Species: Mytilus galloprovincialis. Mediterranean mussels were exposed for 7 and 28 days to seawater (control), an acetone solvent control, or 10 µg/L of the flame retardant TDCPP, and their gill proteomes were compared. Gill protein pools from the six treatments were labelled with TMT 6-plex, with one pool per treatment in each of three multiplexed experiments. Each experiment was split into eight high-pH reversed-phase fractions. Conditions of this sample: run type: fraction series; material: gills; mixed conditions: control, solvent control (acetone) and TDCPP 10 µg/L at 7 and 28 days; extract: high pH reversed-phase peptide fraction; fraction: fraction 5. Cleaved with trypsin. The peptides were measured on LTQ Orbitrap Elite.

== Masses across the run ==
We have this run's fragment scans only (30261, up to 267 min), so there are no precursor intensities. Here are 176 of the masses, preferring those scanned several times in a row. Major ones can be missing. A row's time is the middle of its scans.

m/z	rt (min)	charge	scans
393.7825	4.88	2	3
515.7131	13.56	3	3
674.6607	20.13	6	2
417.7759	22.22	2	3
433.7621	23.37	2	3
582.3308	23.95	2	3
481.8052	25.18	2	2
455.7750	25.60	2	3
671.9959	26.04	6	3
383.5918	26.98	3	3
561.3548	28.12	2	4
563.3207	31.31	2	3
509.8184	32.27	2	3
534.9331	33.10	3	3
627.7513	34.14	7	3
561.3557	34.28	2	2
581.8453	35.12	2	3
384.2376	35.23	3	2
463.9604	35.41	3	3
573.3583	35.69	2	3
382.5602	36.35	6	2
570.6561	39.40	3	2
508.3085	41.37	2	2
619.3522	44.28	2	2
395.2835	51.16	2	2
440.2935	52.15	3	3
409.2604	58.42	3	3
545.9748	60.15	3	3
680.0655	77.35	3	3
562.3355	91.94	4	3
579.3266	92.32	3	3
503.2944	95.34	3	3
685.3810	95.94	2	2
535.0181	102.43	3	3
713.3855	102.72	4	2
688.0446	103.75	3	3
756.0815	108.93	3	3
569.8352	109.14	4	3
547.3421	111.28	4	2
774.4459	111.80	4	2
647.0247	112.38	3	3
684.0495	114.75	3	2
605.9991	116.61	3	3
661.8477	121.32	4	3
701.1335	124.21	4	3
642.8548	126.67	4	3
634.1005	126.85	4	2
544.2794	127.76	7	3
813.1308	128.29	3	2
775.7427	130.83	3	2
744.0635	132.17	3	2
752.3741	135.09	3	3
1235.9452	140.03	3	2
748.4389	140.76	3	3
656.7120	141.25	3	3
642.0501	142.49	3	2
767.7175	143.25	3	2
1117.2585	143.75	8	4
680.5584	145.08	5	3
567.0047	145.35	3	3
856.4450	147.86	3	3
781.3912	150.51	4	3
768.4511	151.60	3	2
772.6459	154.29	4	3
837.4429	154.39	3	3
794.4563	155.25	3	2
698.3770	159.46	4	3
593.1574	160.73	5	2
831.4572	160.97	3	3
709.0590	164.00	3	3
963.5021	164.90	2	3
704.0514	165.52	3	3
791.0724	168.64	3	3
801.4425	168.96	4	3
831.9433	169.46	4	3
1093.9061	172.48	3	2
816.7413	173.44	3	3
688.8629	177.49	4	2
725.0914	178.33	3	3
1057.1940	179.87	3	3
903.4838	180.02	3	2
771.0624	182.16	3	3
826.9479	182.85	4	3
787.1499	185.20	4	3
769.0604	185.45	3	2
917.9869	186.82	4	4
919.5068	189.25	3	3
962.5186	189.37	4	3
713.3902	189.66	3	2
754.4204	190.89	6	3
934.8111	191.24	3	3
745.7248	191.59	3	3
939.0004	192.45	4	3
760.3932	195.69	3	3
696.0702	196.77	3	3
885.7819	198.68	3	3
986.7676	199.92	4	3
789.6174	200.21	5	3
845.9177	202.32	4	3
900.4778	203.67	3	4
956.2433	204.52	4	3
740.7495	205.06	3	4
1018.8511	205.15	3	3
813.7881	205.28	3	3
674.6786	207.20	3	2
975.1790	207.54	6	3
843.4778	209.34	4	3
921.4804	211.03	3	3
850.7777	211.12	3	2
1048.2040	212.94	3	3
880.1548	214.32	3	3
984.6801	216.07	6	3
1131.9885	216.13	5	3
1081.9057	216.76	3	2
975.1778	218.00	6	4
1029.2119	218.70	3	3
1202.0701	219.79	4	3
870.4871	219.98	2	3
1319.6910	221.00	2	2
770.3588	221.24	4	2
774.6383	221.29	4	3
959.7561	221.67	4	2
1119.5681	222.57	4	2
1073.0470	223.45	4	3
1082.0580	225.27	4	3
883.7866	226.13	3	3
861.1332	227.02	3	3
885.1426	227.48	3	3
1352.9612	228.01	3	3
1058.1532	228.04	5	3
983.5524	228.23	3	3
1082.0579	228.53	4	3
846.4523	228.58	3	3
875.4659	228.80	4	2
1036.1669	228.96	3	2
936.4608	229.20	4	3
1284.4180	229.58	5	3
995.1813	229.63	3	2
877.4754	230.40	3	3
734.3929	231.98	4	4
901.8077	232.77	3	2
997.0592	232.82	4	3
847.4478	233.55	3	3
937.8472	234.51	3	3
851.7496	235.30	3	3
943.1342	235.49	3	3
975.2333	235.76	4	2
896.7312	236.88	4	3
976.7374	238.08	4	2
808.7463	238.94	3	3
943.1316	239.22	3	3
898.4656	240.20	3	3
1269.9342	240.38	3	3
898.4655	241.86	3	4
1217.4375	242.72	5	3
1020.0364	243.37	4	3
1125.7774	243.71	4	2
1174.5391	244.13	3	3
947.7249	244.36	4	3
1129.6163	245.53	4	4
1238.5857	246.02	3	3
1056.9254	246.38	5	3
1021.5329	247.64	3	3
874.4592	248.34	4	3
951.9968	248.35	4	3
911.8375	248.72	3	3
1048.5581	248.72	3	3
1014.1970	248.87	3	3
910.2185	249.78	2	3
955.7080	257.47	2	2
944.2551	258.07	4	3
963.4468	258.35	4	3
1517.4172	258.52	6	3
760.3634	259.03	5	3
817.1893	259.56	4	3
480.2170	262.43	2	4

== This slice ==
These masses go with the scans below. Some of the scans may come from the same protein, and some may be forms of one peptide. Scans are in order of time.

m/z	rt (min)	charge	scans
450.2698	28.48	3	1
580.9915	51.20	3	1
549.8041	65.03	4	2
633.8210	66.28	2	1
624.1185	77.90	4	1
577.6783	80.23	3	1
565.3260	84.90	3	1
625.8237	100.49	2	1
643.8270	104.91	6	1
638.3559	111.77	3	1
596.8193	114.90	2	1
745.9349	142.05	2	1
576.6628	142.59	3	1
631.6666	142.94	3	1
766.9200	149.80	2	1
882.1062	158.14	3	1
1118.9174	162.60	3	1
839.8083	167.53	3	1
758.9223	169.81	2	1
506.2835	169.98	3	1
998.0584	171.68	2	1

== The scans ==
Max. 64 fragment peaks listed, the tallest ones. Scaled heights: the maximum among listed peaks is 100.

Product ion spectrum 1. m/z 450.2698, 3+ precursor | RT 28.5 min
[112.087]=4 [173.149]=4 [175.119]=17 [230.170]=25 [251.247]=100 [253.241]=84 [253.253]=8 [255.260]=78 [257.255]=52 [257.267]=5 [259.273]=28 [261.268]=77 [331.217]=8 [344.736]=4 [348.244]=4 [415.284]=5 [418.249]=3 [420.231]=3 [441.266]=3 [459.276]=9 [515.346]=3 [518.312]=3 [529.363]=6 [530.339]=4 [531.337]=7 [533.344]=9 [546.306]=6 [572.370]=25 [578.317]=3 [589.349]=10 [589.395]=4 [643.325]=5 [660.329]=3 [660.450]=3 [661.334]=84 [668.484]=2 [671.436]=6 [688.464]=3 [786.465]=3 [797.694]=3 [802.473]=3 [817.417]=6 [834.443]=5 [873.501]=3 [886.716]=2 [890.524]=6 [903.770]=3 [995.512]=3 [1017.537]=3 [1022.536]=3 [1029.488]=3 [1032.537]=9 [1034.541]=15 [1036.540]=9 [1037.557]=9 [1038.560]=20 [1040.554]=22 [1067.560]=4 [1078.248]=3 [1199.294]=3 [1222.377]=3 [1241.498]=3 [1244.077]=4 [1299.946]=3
Candidate peptides:
1) (+229.16)-TQSDVGK(+229.16)R | 0.99
Annotation: 175.119 is y(1) | 589.395 is y(3) | 688.464 is y(4) | 344.736 is y(4)(2+) | 890.524 is y(6) | 331.217 is b(1) | 459.276 is b(2) | 546.306 is b(3) | 661.334 is b(4) | 817.417 is b(6) | 515.346 is y(2)-17 | 572.370 is y(3)-17 | 671.436 is y(4)-17 | 786.465 is y(5)-17 | 873.501 is y(6)-17 | 441.266 is b(2)-18 | 643.325 is b(4)-18 | 518.312 is a(3) | 112.087 is Imm-R-17 | 230.170 is whole tag

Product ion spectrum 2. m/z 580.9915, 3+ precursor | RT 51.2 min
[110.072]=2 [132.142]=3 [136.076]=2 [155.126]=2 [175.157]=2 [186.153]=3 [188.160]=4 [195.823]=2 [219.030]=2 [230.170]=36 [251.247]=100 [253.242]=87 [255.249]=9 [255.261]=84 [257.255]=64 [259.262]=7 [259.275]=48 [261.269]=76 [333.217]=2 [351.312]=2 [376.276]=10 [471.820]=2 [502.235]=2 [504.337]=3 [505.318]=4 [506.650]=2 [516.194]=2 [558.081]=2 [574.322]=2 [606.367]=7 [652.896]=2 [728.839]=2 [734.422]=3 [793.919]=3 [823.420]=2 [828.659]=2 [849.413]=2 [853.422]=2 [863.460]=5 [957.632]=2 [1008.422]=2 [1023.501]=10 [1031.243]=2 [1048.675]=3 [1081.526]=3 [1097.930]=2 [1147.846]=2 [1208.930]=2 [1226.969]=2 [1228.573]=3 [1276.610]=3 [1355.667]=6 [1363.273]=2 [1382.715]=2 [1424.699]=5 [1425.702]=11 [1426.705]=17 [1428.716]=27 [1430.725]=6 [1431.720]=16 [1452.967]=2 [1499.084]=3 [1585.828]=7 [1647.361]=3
Candidate peptides:
1) (+229.16)-MK(+229.16)C(+57.02)EQTEK(+229.16) | 0.90
Annotation: 376.276 is y(1) | 505.318 is y(2) | 606.367 is y(3) | 734.422 is y(4) | 863.460 is y(5) | 1023.501 is y(6) | 333.217 is a(1) | 230.170 is whole tag

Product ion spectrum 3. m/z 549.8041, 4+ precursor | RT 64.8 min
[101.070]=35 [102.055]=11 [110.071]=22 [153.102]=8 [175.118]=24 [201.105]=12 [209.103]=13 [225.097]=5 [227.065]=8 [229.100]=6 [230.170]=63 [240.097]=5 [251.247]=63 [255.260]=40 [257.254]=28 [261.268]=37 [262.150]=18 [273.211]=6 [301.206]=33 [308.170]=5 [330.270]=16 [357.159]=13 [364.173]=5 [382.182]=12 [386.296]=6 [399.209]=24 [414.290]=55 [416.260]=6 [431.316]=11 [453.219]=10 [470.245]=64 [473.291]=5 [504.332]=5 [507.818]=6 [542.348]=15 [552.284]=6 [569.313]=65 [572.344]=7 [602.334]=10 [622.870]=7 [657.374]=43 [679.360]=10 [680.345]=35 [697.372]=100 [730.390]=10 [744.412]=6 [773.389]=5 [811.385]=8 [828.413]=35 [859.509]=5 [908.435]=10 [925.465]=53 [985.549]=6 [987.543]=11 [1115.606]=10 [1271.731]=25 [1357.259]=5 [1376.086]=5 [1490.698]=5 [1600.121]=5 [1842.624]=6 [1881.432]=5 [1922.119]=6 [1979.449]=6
Candidate peptides:
1) (+229.16)-AIQDK(+229.16)EQPMQVAHSR | 0.99
Annotation: 175.118 is y(1) | 262.150 is y(2) | 399.209 is y(3) | 470.245 is y(4) | 569.313 is y(5) | 697.372 is y(6) | 828.413 is y(7) | 925.465 is y(8) | 552.284 is y(12)(3+) | 301.206 is b(1) | 414.290 is b(2) | 542.348 is b(3) | 657.374 is b(4) | 507.818 is b(5)(2+) | 572.344 is b(6)(2+) | 1271.731 is b(7) | 382.182 is y(3)-17 | 453.219 is y(4)-17 | 679.360 is y(6)-18 | 680.345 is y(6)-17 | 811.385 is y(7)-17 | 908.435 is y(8)-17 | 273.211 is a(1) | 386.296 is a(2) | 201.105 is internal PM-28 | 209.103 is internal AH | 225.097 is internal HS | 229.100 is internal PM | 308.170 is internal VAH | 357.159 is internal QPM | 473.291 is internal DK(+229.16) | 602.334 is internal DK(+229.16)E | 730.390 is internal QDK(+229.16)E | 101.070 is Imm-Q | 102.055 is Imm-E | 110.071 is Imm-H | 230.170 is whole tag

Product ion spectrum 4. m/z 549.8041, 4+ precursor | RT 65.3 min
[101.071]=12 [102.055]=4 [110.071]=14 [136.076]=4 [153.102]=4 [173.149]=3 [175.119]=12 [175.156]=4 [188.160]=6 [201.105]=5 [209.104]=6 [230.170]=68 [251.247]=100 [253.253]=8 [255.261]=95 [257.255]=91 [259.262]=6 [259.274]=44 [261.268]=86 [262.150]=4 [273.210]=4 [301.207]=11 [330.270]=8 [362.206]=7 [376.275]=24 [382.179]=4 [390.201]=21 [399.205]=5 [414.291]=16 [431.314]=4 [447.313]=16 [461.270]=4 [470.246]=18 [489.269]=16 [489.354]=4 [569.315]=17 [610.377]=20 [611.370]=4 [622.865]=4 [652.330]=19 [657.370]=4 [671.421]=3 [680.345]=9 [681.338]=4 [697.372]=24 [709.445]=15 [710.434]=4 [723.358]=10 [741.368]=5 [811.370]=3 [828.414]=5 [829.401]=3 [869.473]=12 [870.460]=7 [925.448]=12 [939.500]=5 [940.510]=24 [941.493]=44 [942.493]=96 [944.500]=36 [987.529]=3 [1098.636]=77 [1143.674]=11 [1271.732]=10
Same precursor as scan 3. The peaks in common include scan 3's b(7), y(1), y(2), y(3), y(4), y(5), y(6) and y(7).
Candidate peptides:
1) (+229.16)-AIQDK(+229.16)EQPMQVAHSR | 0.90
Annotation: 175.119 is y(1) | 262.150 is y(2) | 399.205 is y(3) | 470.246 is y(4) | 569.315 is y(5) | 697.372 is y(6) | 828.414 is y(7) | 301.207 is b(1) | 414.291 is b(2) | 657.370 is b(4) | 1143.674 is b(6) | 1271.732 is b(7) | 382.179 is y(3)-17 | 680.345 is y(6)-17 | 939.500 is y(14)-18(2+) | 273.210 is a(1) | 101.071 is Imm-Q | 102.055 is Imm-E | 110.071 is Imm-H | 230.170 is whole tag

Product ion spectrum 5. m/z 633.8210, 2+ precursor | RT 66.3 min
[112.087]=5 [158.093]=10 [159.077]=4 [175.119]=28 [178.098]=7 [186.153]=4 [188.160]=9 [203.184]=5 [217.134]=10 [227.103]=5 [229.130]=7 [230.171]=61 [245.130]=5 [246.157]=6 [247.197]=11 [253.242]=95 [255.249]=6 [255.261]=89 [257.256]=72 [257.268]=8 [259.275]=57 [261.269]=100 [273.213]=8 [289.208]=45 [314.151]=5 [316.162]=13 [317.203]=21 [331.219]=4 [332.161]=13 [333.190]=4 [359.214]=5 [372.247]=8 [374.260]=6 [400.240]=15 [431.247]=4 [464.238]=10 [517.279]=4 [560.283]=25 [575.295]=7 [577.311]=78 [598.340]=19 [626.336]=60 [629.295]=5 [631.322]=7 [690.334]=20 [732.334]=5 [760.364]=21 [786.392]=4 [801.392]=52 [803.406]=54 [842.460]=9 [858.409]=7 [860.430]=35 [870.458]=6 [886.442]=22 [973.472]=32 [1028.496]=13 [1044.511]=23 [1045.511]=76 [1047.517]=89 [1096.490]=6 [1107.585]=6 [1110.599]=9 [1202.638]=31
Candidate peptides:
1) (+229.16)-SM(+15.99)PEPFSAR | 0.99
Annotation: 175.119 is y(1) | 246.157 is y(2) | 333.190 is y(3) | 577.311 is y(5) | 803.406 is y(7) | 317.203 is b(1) | 464.238 is b(2) | 690.334 is b(4) | 158.093 is y(1)-17 | 229.130 is y(2)-17 | 316.162 is y(3)-17 | 560.283 is y(5)-17 | 886.442 is y(8)-64 | 400.240 is b(2)-64 | 626.336 is b(4)-64 | 870.458 is b(6)-64 | 289.208 is a(1) | 314.151 is internal PFS-18 | 332.161 is internal PFS | 629.295 is internal PEPFSA | 112.087 is Imm-R-17 | 230.171 is whole tag

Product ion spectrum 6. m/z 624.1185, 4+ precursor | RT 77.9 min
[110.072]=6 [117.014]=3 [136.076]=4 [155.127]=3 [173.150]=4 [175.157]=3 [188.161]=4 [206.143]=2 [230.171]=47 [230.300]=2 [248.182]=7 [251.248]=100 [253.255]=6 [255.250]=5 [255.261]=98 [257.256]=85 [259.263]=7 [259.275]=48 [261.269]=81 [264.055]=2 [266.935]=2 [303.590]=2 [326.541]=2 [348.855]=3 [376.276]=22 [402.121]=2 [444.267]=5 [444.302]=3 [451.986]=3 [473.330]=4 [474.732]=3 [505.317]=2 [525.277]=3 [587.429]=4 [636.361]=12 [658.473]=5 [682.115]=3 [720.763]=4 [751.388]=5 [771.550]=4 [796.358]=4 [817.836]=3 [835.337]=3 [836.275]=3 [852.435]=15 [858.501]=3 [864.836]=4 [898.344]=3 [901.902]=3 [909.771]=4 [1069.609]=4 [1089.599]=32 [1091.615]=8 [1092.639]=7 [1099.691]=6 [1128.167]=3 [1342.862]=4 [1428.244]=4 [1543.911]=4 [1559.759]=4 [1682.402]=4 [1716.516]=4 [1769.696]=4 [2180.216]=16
Candidate peptides:
1) (+229.16)-K(+229.16)ALQAEQGK(+229.16)TDMEK(+229.16) | 0.90
Annotation: 376.276 is y(1) | 505.317 is y(2) | 636.361 is y(3) | 751.388 is y(4) | 852.435 is y(5) | 587.429 is b(1) | 658.473 is b(2) | 771.550 is b(3) | 1099.691 is b(6) | 230.171 is whole tag

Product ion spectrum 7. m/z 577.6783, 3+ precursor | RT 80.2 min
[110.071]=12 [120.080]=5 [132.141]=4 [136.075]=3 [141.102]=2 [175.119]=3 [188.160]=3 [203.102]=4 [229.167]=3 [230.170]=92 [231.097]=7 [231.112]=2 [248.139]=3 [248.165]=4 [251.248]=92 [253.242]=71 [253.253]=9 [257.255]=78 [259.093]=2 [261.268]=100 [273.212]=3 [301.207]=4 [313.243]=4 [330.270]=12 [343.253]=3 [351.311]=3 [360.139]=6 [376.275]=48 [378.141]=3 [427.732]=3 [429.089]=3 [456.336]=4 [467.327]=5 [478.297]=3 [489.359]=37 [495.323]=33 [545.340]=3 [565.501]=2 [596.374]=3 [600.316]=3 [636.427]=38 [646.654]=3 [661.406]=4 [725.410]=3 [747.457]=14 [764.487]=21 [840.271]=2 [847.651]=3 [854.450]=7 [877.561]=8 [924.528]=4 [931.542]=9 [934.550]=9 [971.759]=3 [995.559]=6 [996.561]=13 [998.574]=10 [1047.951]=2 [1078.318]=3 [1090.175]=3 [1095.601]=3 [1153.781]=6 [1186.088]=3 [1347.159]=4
Candidate peptides:
1) K(+229.16)HTEEIQFLK(+229.16) | 0.60
2) (+229.16)-KHTEEIQFLK(+229.16) | 0.40
Annotation (first sequence): 376.275 is y(1) | 489.359 is y(2) | 636.427 is y(3) | 764.487 is y(4) | 495.323 is b(2) | 248.165 is b(2)(2+) | 596.374 is b(3) | 725.410 is b(4) | 854.450 is b(5) | 427.732 is b(5)(2+) | 1095.601 is b(7) | 747.457 is y(4)-17 | 478.297 is b(2)-17 | 330.270 is a(1) | 467.327 is a(2) | 360.139 is internal TEE | 110.071 is Imm-H | 120.080 is Imm-F | 230.170 is whole tag

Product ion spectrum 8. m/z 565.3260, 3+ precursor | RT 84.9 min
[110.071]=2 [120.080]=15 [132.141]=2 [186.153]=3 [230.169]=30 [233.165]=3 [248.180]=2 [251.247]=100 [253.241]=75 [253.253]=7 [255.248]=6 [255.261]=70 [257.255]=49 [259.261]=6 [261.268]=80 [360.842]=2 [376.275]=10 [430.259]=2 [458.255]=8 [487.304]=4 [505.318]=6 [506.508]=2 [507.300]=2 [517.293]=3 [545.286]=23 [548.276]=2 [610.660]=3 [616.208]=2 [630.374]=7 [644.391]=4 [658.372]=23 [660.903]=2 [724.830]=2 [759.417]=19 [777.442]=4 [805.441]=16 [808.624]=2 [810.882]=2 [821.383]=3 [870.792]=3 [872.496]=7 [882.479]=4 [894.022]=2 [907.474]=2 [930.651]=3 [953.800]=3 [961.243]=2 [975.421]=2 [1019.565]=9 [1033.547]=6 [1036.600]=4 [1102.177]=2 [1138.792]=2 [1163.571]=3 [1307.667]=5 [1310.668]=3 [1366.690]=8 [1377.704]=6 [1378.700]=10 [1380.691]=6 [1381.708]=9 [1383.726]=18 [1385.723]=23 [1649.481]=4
Candidate peptides:
1) (+229.16)-NNSIFIDREK(+229.16) | 0.99
Annotation: 376.275 is y(1) | 505.318 is y(2) | 1036.600 is y(6) | 458.255 is b(2) | 545.286 is b(3) | 658.372 is b(4) | 805.441 is b(5) | 1033.547 is b(7) | 487.304 is y(2)-18 | 644.391 is y(3)-17 | 759.417 is y(4)-17 | 872.496 is y(5)-17 | 1019.565 is y(6)-17 | 430.259 is a(2) | 517.293 is a(3) | 630.374 is a(4) | 777.442 is a(5) | 120.080 is Imm-F | 230.169 is whole tag

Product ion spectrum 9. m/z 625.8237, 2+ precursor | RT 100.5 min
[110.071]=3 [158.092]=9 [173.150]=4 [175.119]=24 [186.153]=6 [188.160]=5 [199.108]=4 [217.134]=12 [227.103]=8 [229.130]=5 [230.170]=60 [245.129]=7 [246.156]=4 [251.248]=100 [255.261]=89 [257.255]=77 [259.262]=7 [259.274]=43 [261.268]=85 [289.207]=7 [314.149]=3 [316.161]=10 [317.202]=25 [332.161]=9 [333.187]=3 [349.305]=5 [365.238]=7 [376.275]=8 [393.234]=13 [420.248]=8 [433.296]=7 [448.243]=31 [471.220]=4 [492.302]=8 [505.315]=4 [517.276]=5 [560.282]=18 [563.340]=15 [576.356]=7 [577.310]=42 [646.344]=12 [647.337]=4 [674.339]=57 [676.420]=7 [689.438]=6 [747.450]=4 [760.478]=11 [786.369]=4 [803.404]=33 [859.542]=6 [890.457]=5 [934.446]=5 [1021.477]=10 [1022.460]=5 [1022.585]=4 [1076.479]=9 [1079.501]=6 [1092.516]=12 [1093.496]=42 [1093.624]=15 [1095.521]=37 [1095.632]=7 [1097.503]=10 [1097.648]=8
Relative to scan 5, this peptide measures about 15.99 Da lighter. Shared peaks include scan 5's b(1), y(1), y(2), y(3), y(5) and y(7). Shifted by that mass: that scan's b(2) to 448.243, b(4) to 674.339.
Candidate peptides:
1) (+229.16)-SMPEPFSAR | 0.99
Annotation: 175.119 is y(1) | 246.156 is y(2) | 333.187 is y(3) | 577.310 is y(5) | 803.404 is y(7) | 934.446 is y(8) | 317.202 is b(1) | 448.243 is b(2) | 674.339 is b(4) | 158.092 is y(1)-17 | 229.130 is y(2)-17 | 316.161 is y(3)-17 | 560.282 is y(5)-17 | 289.207 is a(1) | 420.248 is a(2) | 646.344 is a(4) | 314.149 is internal PFS-18 | 332.161 is internal PFS | 471.220 is internal PEPF | 230.170 is whole tag

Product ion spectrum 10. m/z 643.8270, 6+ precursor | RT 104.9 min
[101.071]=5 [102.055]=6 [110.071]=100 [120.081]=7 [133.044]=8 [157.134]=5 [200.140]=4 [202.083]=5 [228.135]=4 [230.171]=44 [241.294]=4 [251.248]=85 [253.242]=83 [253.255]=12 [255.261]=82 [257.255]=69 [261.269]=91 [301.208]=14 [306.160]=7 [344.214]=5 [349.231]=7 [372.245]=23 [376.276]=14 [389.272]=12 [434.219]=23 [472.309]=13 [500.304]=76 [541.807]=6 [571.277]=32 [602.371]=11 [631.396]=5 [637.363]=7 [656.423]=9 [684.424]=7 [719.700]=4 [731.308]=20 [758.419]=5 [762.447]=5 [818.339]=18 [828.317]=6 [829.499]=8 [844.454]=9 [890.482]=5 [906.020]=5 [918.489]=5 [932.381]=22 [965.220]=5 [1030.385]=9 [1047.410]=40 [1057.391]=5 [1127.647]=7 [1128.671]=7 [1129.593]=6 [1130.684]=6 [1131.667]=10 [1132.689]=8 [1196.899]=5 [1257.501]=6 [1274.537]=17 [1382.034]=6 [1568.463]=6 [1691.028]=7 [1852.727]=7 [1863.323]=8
Candidate peptides:
1) (+229.16)-AAQHELEK(+229.16)DEGDK(+229.16)FNALNLDNSC(+57.02)HQMR | 0.90
Annotation: 306.160 is y(2) | 434.219 is y(3) | 571.277 is y(4) | 731.308 is y(5) | 818.339 is y(6) | 932.381 is y(7) | 1047.410 is y(8) | 1274.537 is y(10) | 301.208 is b(1) | 372.245 is b(2) | 500.304 is b(3) | 637.363 is b(4) | 1030.385 is y(8)-17 | 1257.501 is y(10)-17 | 472.309 is a(3) | 101.071 is Imm-Q | 102.055 is Imm-E | 110.071 is Imm-H | 120.081 is Imm-F | 133.044 is Imm-C(cam) | 230.171 is whole tag

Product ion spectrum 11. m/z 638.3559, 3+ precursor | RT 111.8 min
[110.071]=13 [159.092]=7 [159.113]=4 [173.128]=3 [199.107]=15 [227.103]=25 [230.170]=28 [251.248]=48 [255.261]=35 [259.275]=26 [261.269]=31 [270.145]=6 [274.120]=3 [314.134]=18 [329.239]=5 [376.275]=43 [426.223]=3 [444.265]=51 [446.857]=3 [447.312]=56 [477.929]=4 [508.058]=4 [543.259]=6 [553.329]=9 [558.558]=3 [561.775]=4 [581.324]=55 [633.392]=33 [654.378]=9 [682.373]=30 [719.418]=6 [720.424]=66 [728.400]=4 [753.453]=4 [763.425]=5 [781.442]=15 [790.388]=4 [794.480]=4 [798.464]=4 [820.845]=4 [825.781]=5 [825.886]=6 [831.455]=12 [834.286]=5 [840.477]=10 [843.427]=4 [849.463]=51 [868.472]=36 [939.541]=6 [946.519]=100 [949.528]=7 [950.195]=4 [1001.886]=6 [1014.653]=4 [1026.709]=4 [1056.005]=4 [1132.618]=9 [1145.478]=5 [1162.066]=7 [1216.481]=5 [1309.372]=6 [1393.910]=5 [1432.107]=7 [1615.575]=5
Candidate peptides:
1) (+229.16)-VDHTVSVPESWAK(+229.16) | 0.99
Annotation: 376.275 is y(1) | 447.312 is y(2) | 633.392 is y(3) | 720.424 is y(4) | 849.463 is y(5) | 946.519 is y(6) | 1132.618 is y(8) | 329.239 is b(1) | 444.265 is b(2) | 581.324 is b(3) | 682.373 is b(4) | 781.442 is b(5) | 868.472 is b(6) | 831.455 is y(5)-18 | 763.425 is b(5)-18 | 949.528 is b(7)-18 | 553.329 is a(3) | 654.378 is a(4) | 840.477 is a(6) | 199.107 is internal PE-28 | 227.103 is internal PE | 274.120 is internal SW | 314.134 is internal PES | 110.071 is Imm-H | 159.092 is Imm-W | 230.170 is whole tag

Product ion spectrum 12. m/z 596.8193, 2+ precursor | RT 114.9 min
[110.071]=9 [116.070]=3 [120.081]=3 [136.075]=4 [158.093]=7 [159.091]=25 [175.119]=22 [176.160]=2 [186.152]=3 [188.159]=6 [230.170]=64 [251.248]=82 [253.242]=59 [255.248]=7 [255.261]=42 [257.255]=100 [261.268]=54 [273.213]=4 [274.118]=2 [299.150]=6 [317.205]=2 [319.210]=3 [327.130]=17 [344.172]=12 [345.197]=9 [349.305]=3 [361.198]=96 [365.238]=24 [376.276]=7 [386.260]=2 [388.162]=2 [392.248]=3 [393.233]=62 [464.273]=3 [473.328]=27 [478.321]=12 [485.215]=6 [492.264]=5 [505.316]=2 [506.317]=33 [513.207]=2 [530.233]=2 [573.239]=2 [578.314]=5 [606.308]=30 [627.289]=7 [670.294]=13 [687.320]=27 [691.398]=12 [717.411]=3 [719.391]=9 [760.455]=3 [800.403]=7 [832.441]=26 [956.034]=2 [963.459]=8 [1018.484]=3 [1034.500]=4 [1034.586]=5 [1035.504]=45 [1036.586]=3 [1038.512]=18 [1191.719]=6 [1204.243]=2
Candidate peptides:
1) (+229.16)-YIPGGDWR | 0.98
Annotation: 175.119 is y(1) | 361.198 is y(2) | 687.320 is y(6) | 800.403 is y(7) | 393.233 is b(1) | 506.317 is b(2) | 717.411 is b(5) | 832.441 is b(6) | 158.093 is y(1)-17 | 344.172 is y(2)-17 | 573.239 is y(5)-17 | 670.294 is y(6)-17 | 365.238 is a(1) | 478.321 is a(2) | 327.130 is internal PGGD | 513.207 is internal PGGDW | 136.075 is Imm-Y | 159.091 is Imm-W | 230.170 is whole tag

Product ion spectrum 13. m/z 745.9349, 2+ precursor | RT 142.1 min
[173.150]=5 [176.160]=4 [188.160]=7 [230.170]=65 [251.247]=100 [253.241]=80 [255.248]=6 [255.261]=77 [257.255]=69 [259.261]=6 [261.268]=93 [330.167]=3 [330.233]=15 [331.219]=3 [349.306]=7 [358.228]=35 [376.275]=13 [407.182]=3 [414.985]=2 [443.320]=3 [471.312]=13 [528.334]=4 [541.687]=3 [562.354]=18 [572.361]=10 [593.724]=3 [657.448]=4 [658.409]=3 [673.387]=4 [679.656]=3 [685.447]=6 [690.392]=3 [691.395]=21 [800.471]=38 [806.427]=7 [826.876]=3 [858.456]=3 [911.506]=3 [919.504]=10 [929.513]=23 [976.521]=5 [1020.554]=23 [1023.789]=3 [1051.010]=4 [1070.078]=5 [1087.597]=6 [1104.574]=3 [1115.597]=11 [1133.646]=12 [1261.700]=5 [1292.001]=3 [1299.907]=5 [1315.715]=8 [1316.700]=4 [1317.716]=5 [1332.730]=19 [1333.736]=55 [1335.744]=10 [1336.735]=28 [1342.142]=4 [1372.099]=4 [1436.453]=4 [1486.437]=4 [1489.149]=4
Candidate peptides:
1) (+229.16)-QLTLDEWK(+229.16) | 0.99
Annotation: 376.275 is y(1) | 562.354 is y(2) | 691.395 is y(3) | 806.427 is y(4) | 919.504 is y(5) | 1020.554 is y(6) | 1133.646 is y(7) | 358.228 is b(1) | 471.312 is b(2) | 572.361 is b(3) | 685.447 is b(4) | 800.471 is b(5) | 929.513 is b(6) | 1115.597 is b(7) | 673.387 is y(3)-18 | 911.506 is b(6)-18 | 330.233 is a(1) | 443.320 is a(2) | 657.448 is a(4) | 1087.597 is a(7) | 330.167 is internal TLD | 230.170 is whole tag

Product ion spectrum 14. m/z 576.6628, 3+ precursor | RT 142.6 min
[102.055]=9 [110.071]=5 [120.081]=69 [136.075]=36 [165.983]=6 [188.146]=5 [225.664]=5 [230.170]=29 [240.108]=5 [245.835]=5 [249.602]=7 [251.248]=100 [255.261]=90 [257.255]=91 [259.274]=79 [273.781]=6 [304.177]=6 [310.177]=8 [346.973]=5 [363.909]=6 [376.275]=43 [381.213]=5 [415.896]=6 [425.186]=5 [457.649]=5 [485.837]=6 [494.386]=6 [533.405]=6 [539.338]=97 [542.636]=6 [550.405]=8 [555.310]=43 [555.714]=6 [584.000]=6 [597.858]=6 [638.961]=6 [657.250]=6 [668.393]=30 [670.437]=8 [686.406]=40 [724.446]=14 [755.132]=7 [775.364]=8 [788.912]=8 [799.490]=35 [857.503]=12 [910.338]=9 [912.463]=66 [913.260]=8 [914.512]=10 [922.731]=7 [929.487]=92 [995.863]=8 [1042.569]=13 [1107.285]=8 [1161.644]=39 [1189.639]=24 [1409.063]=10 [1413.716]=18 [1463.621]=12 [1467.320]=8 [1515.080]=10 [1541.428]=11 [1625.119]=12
Candidate peptides:
1) (+229.16)-ARDIEDLFYK(+229.16) | 0.98
Annotation: 376.275 is y(1) | 539.338 is y(2) | 686.406 is y(3) | 799.490 is y(4) | 914.512 is y(5) | 929.487 is b(6) | 1042.569 is b(7) | 1189.639 is b(8) | 555.310 is b(3)-17 | 668.393 is b(4)-17 | 912.463 is b(6)-17 | 1161.644 is a(8) | 102.055 is Imm-E | 120.081 is Imm-F | 136.075 is Imm-Y | 230.170 is whole tag

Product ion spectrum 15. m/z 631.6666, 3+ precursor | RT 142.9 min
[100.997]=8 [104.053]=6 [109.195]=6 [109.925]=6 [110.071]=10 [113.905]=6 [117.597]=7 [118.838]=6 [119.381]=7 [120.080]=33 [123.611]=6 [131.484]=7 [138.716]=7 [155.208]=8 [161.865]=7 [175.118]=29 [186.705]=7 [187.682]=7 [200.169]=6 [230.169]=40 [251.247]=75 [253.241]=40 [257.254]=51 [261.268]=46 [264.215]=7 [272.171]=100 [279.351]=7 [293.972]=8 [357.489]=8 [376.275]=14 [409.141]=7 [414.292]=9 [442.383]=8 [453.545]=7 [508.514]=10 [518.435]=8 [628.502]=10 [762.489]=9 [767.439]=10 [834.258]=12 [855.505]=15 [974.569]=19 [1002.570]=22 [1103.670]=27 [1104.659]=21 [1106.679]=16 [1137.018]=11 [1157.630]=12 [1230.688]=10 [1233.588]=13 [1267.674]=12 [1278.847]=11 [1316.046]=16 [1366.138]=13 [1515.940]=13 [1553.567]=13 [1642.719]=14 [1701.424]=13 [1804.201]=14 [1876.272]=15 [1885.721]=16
Candidate peptides:
1) (+229.16)-RGPPFAFVEFEDPR | 0.65
Annotation: 175.118 is y(1) | 272.171 is y(2) | 855.505 is b(6) | 1002.570 is b(7) | 1230.688 is b(9) | 767.439 is b(5)-17 | 974.569 is a(7) | 120.080 is Imm-F | 230.169 is whole tag

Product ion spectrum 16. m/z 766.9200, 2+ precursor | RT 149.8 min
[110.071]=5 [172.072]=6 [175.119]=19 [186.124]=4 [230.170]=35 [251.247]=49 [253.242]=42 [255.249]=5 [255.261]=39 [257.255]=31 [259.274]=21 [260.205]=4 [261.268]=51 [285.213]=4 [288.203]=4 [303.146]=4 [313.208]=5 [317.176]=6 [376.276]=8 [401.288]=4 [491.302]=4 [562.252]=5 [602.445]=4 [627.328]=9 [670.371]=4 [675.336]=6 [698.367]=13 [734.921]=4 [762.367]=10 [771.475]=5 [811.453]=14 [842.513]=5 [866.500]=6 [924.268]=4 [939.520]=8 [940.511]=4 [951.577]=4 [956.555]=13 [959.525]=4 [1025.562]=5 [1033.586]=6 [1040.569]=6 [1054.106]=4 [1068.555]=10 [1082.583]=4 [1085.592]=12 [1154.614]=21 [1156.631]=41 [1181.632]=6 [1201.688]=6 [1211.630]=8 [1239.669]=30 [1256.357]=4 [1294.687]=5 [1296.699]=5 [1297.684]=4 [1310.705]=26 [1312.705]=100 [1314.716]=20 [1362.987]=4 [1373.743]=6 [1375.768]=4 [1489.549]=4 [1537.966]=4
Candidate peptides:
1) (+229.16)-M(+15.99)AENALQELLR | 0.99
Annotation: 175.119 is y(1) | 288.203 is y(2) | 401.288 is y(3) | 771.475 is y(6) | 842.513 is y(7) | 956.555 is y(8) | 1085.592 is y(9) | 1156.631 is y(10) | 762.367 is b(5) | 939.520 is y(8)-17 | 627.328 is b(4)-64 | 698.367 is b(5)-64 | 811.453 is b(6)-64 | 1068.555 is b(8)-64 | 1181.632 is b(9)-64 | 734.921 is p-64(2+) | 230.170 is whole tag

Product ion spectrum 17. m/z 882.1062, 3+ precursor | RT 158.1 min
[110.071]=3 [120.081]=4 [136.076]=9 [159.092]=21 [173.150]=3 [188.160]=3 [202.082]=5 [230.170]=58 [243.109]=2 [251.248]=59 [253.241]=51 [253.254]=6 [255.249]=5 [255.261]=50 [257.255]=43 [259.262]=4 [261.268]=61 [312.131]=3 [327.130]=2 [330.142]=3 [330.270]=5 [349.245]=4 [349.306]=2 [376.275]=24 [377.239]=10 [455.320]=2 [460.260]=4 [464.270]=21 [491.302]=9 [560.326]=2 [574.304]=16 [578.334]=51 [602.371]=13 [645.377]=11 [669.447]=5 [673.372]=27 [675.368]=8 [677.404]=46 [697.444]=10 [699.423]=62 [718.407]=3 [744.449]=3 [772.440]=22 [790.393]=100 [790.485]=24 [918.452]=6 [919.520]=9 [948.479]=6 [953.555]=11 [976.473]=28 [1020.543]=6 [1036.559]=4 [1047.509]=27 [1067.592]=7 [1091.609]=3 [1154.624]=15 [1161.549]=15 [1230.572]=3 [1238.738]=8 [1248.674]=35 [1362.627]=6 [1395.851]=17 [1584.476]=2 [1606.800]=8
Candidate peptides:
1) (+229.16)-FSPNDWANSNQSNYLVSDK(+229.16) | 0.99
Annotation: 376.275 is y(1) | 491.302 is y(2) | 578.334 is y(3) | 677.404 is y(4) | 790.485 is y(5) | 953.555 is y(6) | 1067.592 is y(7) | 1154.624 is y(8) | 377.239 is b(1) | 464.270 is b(2) | 675.368 is b(4) | 790.393 is b(5) | 976.473 is b(6) | 1047.509 is b(7) | 1161.549 is b(8) | 1362.627 is b(10) | 560.326 is y(3)-18 | 1230.572 is b(9)-18 | 349.245 is a(1) | 948.479 is a(6) | 202.082 is internal NS | 243.109 is internal NQ | 312.131 is internal SNQ-18 | 327.130 is internal PND | 330.142 is internal SNQ | 120.081 is Imm-F | 136.076 is Imm-Y | 159.092 is Imm-W | 230.170 is whole tag

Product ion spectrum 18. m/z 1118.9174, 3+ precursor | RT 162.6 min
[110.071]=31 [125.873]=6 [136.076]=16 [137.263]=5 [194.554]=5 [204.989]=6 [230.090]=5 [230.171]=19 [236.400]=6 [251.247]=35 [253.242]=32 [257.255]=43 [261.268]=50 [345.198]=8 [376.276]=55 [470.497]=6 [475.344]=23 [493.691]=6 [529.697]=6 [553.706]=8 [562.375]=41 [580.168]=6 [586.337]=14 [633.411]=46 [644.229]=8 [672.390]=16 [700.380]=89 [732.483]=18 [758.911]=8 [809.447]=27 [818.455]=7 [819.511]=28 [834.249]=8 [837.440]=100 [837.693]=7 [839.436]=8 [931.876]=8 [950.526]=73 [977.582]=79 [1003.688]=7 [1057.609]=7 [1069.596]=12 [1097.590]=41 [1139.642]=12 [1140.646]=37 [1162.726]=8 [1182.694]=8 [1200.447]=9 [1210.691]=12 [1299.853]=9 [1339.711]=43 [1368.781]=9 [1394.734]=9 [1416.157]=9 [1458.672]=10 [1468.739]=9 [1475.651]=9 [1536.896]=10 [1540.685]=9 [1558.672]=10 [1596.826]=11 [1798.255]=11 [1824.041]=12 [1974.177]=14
Candidate peptides:
1) (+229.16)-DIQNHLFIEAGQYNDNLYGTSVASVK(+229.16) | 0.99
Annotation: 376.276 is y(1) | 475.344 is y(2) | 562.375 is y(3) | 633.411 is y(4) | 732.483 is y(5) | 819.511 is y(6) | 977.582 is y(8) | 1140.646 is y(9) | 1596.826 is y(13) | 345.198 is b(1) | 586.337 is b(3) | 700.380 is b(4) | 837.440 is b(5) | 950.526 is b(6) | 1097.590 is b(7) | 1210.691 is b(8) | 1339.711 is b(9) | 672.390 is a(4) | 809.447 is a(5) | 1069.596 is a(7) | 110.071 is Imm-H | 136.076 is Imm-Y | 230.171 is whole tag

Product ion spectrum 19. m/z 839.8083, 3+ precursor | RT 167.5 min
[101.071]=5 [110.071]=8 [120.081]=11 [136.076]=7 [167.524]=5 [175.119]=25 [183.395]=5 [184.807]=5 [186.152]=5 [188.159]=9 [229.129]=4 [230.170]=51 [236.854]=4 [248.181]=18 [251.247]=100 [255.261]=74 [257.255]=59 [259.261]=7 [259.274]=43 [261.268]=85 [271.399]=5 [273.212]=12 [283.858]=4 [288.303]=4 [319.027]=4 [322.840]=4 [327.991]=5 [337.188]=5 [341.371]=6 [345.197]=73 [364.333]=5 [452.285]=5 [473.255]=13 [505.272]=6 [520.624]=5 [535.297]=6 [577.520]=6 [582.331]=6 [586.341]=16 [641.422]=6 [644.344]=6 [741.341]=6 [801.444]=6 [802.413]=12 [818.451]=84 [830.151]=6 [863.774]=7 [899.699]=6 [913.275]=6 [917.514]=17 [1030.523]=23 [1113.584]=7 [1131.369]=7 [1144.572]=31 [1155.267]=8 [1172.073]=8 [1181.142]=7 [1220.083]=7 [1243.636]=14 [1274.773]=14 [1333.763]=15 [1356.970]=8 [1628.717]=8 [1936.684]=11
Candidate peptides:
1) (+229.16)-N(+0.98)QLSELDNVK(+229.16)VPSVFAAAR | 0.99
Annotation: 175.119 is y(1) | 535.297 is y(5) | 818.451 is y(8) | 917.514 is y(9) | 1274.773 is y(10) | 345.197 is b(1) | 473.255 is b(2) | 586.341 is b(3) | 802.413 is b(5) | 1030.523 is b(7) | 1144.572 is b(8) | 1243.636 is b(9) | 229.129 is y(2)-17 | 641.422 is internal K(+229.16)VPS | 101.071 is Imm-Q | 120.081 is Imm-F | 230.170 is whole tag

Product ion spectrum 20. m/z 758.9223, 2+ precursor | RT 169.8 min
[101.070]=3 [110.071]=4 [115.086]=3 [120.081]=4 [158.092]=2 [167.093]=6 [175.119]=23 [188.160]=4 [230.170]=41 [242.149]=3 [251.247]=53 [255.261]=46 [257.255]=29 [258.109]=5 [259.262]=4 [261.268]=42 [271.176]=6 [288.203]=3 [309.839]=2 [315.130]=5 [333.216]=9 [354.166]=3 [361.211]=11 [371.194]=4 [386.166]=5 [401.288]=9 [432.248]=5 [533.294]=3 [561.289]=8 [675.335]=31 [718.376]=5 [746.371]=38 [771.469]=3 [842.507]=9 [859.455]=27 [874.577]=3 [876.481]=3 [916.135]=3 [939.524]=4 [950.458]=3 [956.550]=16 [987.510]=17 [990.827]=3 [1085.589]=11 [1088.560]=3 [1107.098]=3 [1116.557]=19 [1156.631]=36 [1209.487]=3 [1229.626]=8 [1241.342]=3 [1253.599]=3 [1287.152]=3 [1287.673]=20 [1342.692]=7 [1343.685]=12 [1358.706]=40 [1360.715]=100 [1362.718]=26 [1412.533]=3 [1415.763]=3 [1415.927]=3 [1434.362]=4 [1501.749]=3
Relative to scan 16, the neutral mass is about 16.00 Da lighter. The peaks in common include that scan's y(1), y(2), y(3), y(6), y(7), y(8), y(9) and y(10). Moved by the same mass: scan 16's b(5) to 746.371.
Candidate peptides:
1) (+229.16)-MAENALQELLR | 0.99
Annotation: 175.119 is y(1) | 288.203 is y(2) | 401.288 is y(3) | 771.469 is y(6) | 842.507 is y(7) | 956.550 is y(8) | 1085.589 is y(9) | 1156.631 is y(10) | 361.211 is b(1) | 432.248 is b(2) | 561.289 is b(3) | 675.335 is b(4) | 746.371 is b(5) | 859.455 is b(6) | 987.510 is b(7) | 1116.557 is b(8) | 1229.626 is b(9) | 158.092 is y(1)-17 | 271.176 is y(2)-17 | 939.524 is y(8)-17 | 333.216 is a(1) | 533.294 is a(3) | 718.376 is a(5) | 1088.560 is a(8) | 315.130 is internal AEN | 371.194 is internal LQE | 386.166 is internal AENA | 101.070 is Imm-Q | 230.170 is whole tag

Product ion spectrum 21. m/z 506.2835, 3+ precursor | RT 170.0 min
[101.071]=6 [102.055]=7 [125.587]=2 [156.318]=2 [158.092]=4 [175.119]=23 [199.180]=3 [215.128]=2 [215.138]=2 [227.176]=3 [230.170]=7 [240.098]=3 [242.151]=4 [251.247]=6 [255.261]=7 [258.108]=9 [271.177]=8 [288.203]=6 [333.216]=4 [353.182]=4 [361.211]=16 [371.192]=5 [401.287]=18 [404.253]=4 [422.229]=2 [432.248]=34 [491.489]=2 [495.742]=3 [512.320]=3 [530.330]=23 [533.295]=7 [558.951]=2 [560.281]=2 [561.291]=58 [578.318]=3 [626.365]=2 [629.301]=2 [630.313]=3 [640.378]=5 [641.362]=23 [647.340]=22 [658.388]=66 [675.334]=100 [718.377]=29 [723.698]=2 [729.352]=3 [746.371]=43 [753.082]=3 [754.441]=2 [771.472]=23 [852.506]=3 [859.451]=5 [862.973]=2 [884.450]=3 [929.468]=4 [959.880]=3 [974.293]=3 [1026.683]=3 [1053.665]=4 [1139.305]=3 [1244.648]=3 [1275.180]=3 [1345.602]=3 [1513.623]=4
Same neutral mass as scan 20, at another charge and at about the same time. The peaks in common include that scan's b(3), b(4), b(5), b(6), y(1), y(2), y(3) and y(6).
Candidate peptides:
1) (+229.16)-MAENALQELLR | 0.99
Annotation: 175.119 is y(1) | 288.203 is y(2) | 401.287 is y(3) | 530.330 is y(4) | 658.388 is y(5) | 771.472 is y(6) | 361.211 is b(1) | 432.248 is b(2) | 561.291 is b(3) | 675.334 is b(4) | 746.371 is b(5) | 859.451 is b(6) | 158.092 is y(1)-17 | 271.177 is y(2)-17 | 512.320 is y(4)-18 | 640.378 is y(5)-18 | 641.362 is y(5)-17 | 754.441 is y(6)-17 | 333.216 is a(1) | 404.253 is a(2) | 533.295 is a(3) | 647.340 is a(4) | 718.377 is a(5) | 199.180 is internal LL-28 | 227.176 is internal LL | 240.098 is internal QE-18 | 242.151 is internal LQ | 258.108 is internal QE | 353.182 is internal LQE-18 | 371.192 is internal LQE | 101.071 is Imm-Q | 102.055 is Imm-E | 230.170 is whole tag

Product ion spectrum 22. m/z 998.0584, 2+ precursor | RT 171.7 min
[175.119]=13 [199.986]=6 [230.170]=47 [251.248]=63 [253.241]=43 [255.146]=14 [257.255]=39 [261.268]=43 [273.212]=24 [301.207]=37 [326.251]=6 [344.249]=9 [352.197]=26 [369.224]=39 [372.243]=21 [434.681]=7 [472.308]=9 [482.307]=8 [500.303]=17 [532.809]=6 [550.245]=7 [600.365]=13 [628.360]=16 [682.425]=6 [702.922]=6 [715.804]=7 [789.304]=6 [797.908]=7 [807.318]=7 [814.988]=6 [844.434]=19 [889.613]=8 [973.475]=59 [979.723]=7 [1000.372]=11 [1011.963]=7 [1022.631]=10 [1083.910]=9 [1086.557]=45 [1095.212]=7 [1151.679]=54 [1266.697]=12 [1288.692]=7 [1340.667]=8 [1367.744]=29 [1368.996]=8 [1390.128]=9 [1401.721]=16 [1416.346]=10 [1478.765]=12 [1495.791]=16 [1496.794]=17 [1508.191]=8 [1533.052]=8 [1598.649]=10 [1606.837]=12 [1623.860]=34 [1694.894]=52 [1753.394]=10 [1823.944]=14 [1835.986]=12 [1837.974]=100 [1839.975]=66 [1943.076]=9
Candidate peptides:
1) (+229.16)-AAQQTDEILNSILPPR | 0.99
Annotation: 175.119 is y(1) | 369.224 is y(3) | 482.307 is y(4) | 682.425 is y(6) | 1022.631 is y(9) | 1151.679 is y(10) | 1266.697 is y(11) | 1367.744 is y(12) | 1495.791 is y(13) | 1623.860 is y(14) | 1694.894 is y(15) | 301.207 is b(1) | 372.243 is b(2) | 500.303 is b(3) | 628.360 is b(4) | 844.434 is b(6) | 973.475 is b(7) | 1086.557 is b(8) | 255.146 is y(2)-17 | 352.197 is y(3)-17 | 1478.765 is y(13)-17 | 1606.837 is y(14)-17 | 273.212 is a(1) | 344.249 is a(2) | 472.308 is a(3) | 600.365 is a(4) | 230.170 is whole tag | 1496.794 is y(13) M+1

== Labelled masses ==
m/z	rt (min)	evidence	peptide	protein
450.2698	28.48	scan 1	(+229.16)-TQSDVGK(+229.16)R	Tektin (A0A8B6GHQ1)
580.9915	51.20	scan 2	(+229.16)-MK(+229.16)C(+57.02)EQTEK(+229.16)	Dynein light intermediate chain, axonemal (A0A8B6HSL7)
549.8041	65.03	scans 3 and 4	(+229.16)-AIQDK(+229.16)EQPMQVAHSR	Tektin (A0A8B6GHQ1)
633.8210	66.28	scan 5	(+229.16)-SM(+15.99)PEPFSAR	Tektin (A0A8B6GHQ1)
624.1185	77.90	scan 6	(+229.16)-K(+229.16)ALQAEQGK(+229.16)TDMEK(+229.16)	Dynein light intermediate chain, axonemal (A0A8B6HSL7)
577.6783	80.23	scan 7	K(+229.16)HTEEIQFLK(+229.16) (site uncertain)	Dynein light intermediate chain, axonemal (A0A8B6HSL7)
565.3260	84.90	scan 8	(+229.16)-NNSIFIDREK(+229.16)	Tektin (A0A8B6GHQ1)
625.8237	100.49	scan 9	(+229.16)-SMPEPFSAR	Tektin (A0A8B6GHQ1)
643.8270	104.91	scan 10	(+229.16)-AAQHELEK(+229.16)DEGDK(+229.16)FNALNLDNSC(+57.02)HQMR	Tektin (A0A8B6GHQ1)
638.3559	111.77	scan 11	(+229.16)-VDHTVSVPESWAK(+229.16)	Tektin (A0A8B6GHQ1)
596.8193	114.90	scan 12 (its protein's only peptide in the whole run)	(+229.16)-YIPGGDWR	C-type lectin domain-containing protein (A0A8B6BZF9) (rests on one peptide)
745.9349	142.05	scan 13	(+229.16)-QLTLDEWK(+229.16)	Plasminogen activator inhibitor 1 RNA-binding protein (A0A8B6ETX6)
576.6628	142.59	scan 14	(+229.16)-ARDIEDLFYK(+229.16)	Splicing factor, arginine/serine-rich 1/9 (A0A8B6C5Q8)
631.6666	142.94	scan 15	(+229.16)-RGPPFAFVEFEDPR (uncertain)	Splicing factor, arginine/serine-rich 1/9 (A0A8B6C5Q8), if the peptide is right
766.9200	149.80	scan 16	(+229.16)-M(+15.99)AENALQELLR	Tektin (A0A8B6GHQ1)
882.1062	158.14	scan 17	(+229.16)-FSPNDWANSNQSNYLVSDK(+229.16)	Tektin (A0A8B6GHQ1)
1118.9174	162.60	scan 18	(+229.16)-DIQNHLFIEAGQYNDNLYGTSVASVK(+229.16)	Disks large protein 1 (A0A8B6ENN7)
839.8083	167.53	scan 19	(+229.16)-N(+0.98)QLSELDNVK(+229.16)VPSVFAAAR	Tektin (A0A8B6GHQ1)
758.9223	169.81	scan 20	(+229.16)-MAENALQELLR	Tektin (A0A8B6GHQ1)
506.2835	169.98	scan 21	(+229.16)-MAENALQELLR	Tektin (A0A8B6GHQ1)
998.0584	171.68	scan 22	(+229.16)-AAQQTDEILNSILPPR	Dynein light intermediate chain, axonemal (A0A8B6HSL7)

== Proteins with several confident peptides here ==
- Scans 1, 3, 4, 5, 8, 9, 10, 11, 16, 17, 19, 20 and 21: 9 peptides of Tektin (MGAL_10B026084, A0A8B6GHQ1). These scans cover residues 112-139, 146-164, 190-197, 301-327, 342-354, 437-451, 492-502 and 515-524 of its 541 residues.
- Scans 2, 6, 7 and 22: 4 peptides of Dynein light intermediate chain, axonemal (MGAL_10B056931, A0A8B6HSL7). These scans cover residues 60-75, 177-190, 211-218 and 230-239 of its 258 residues.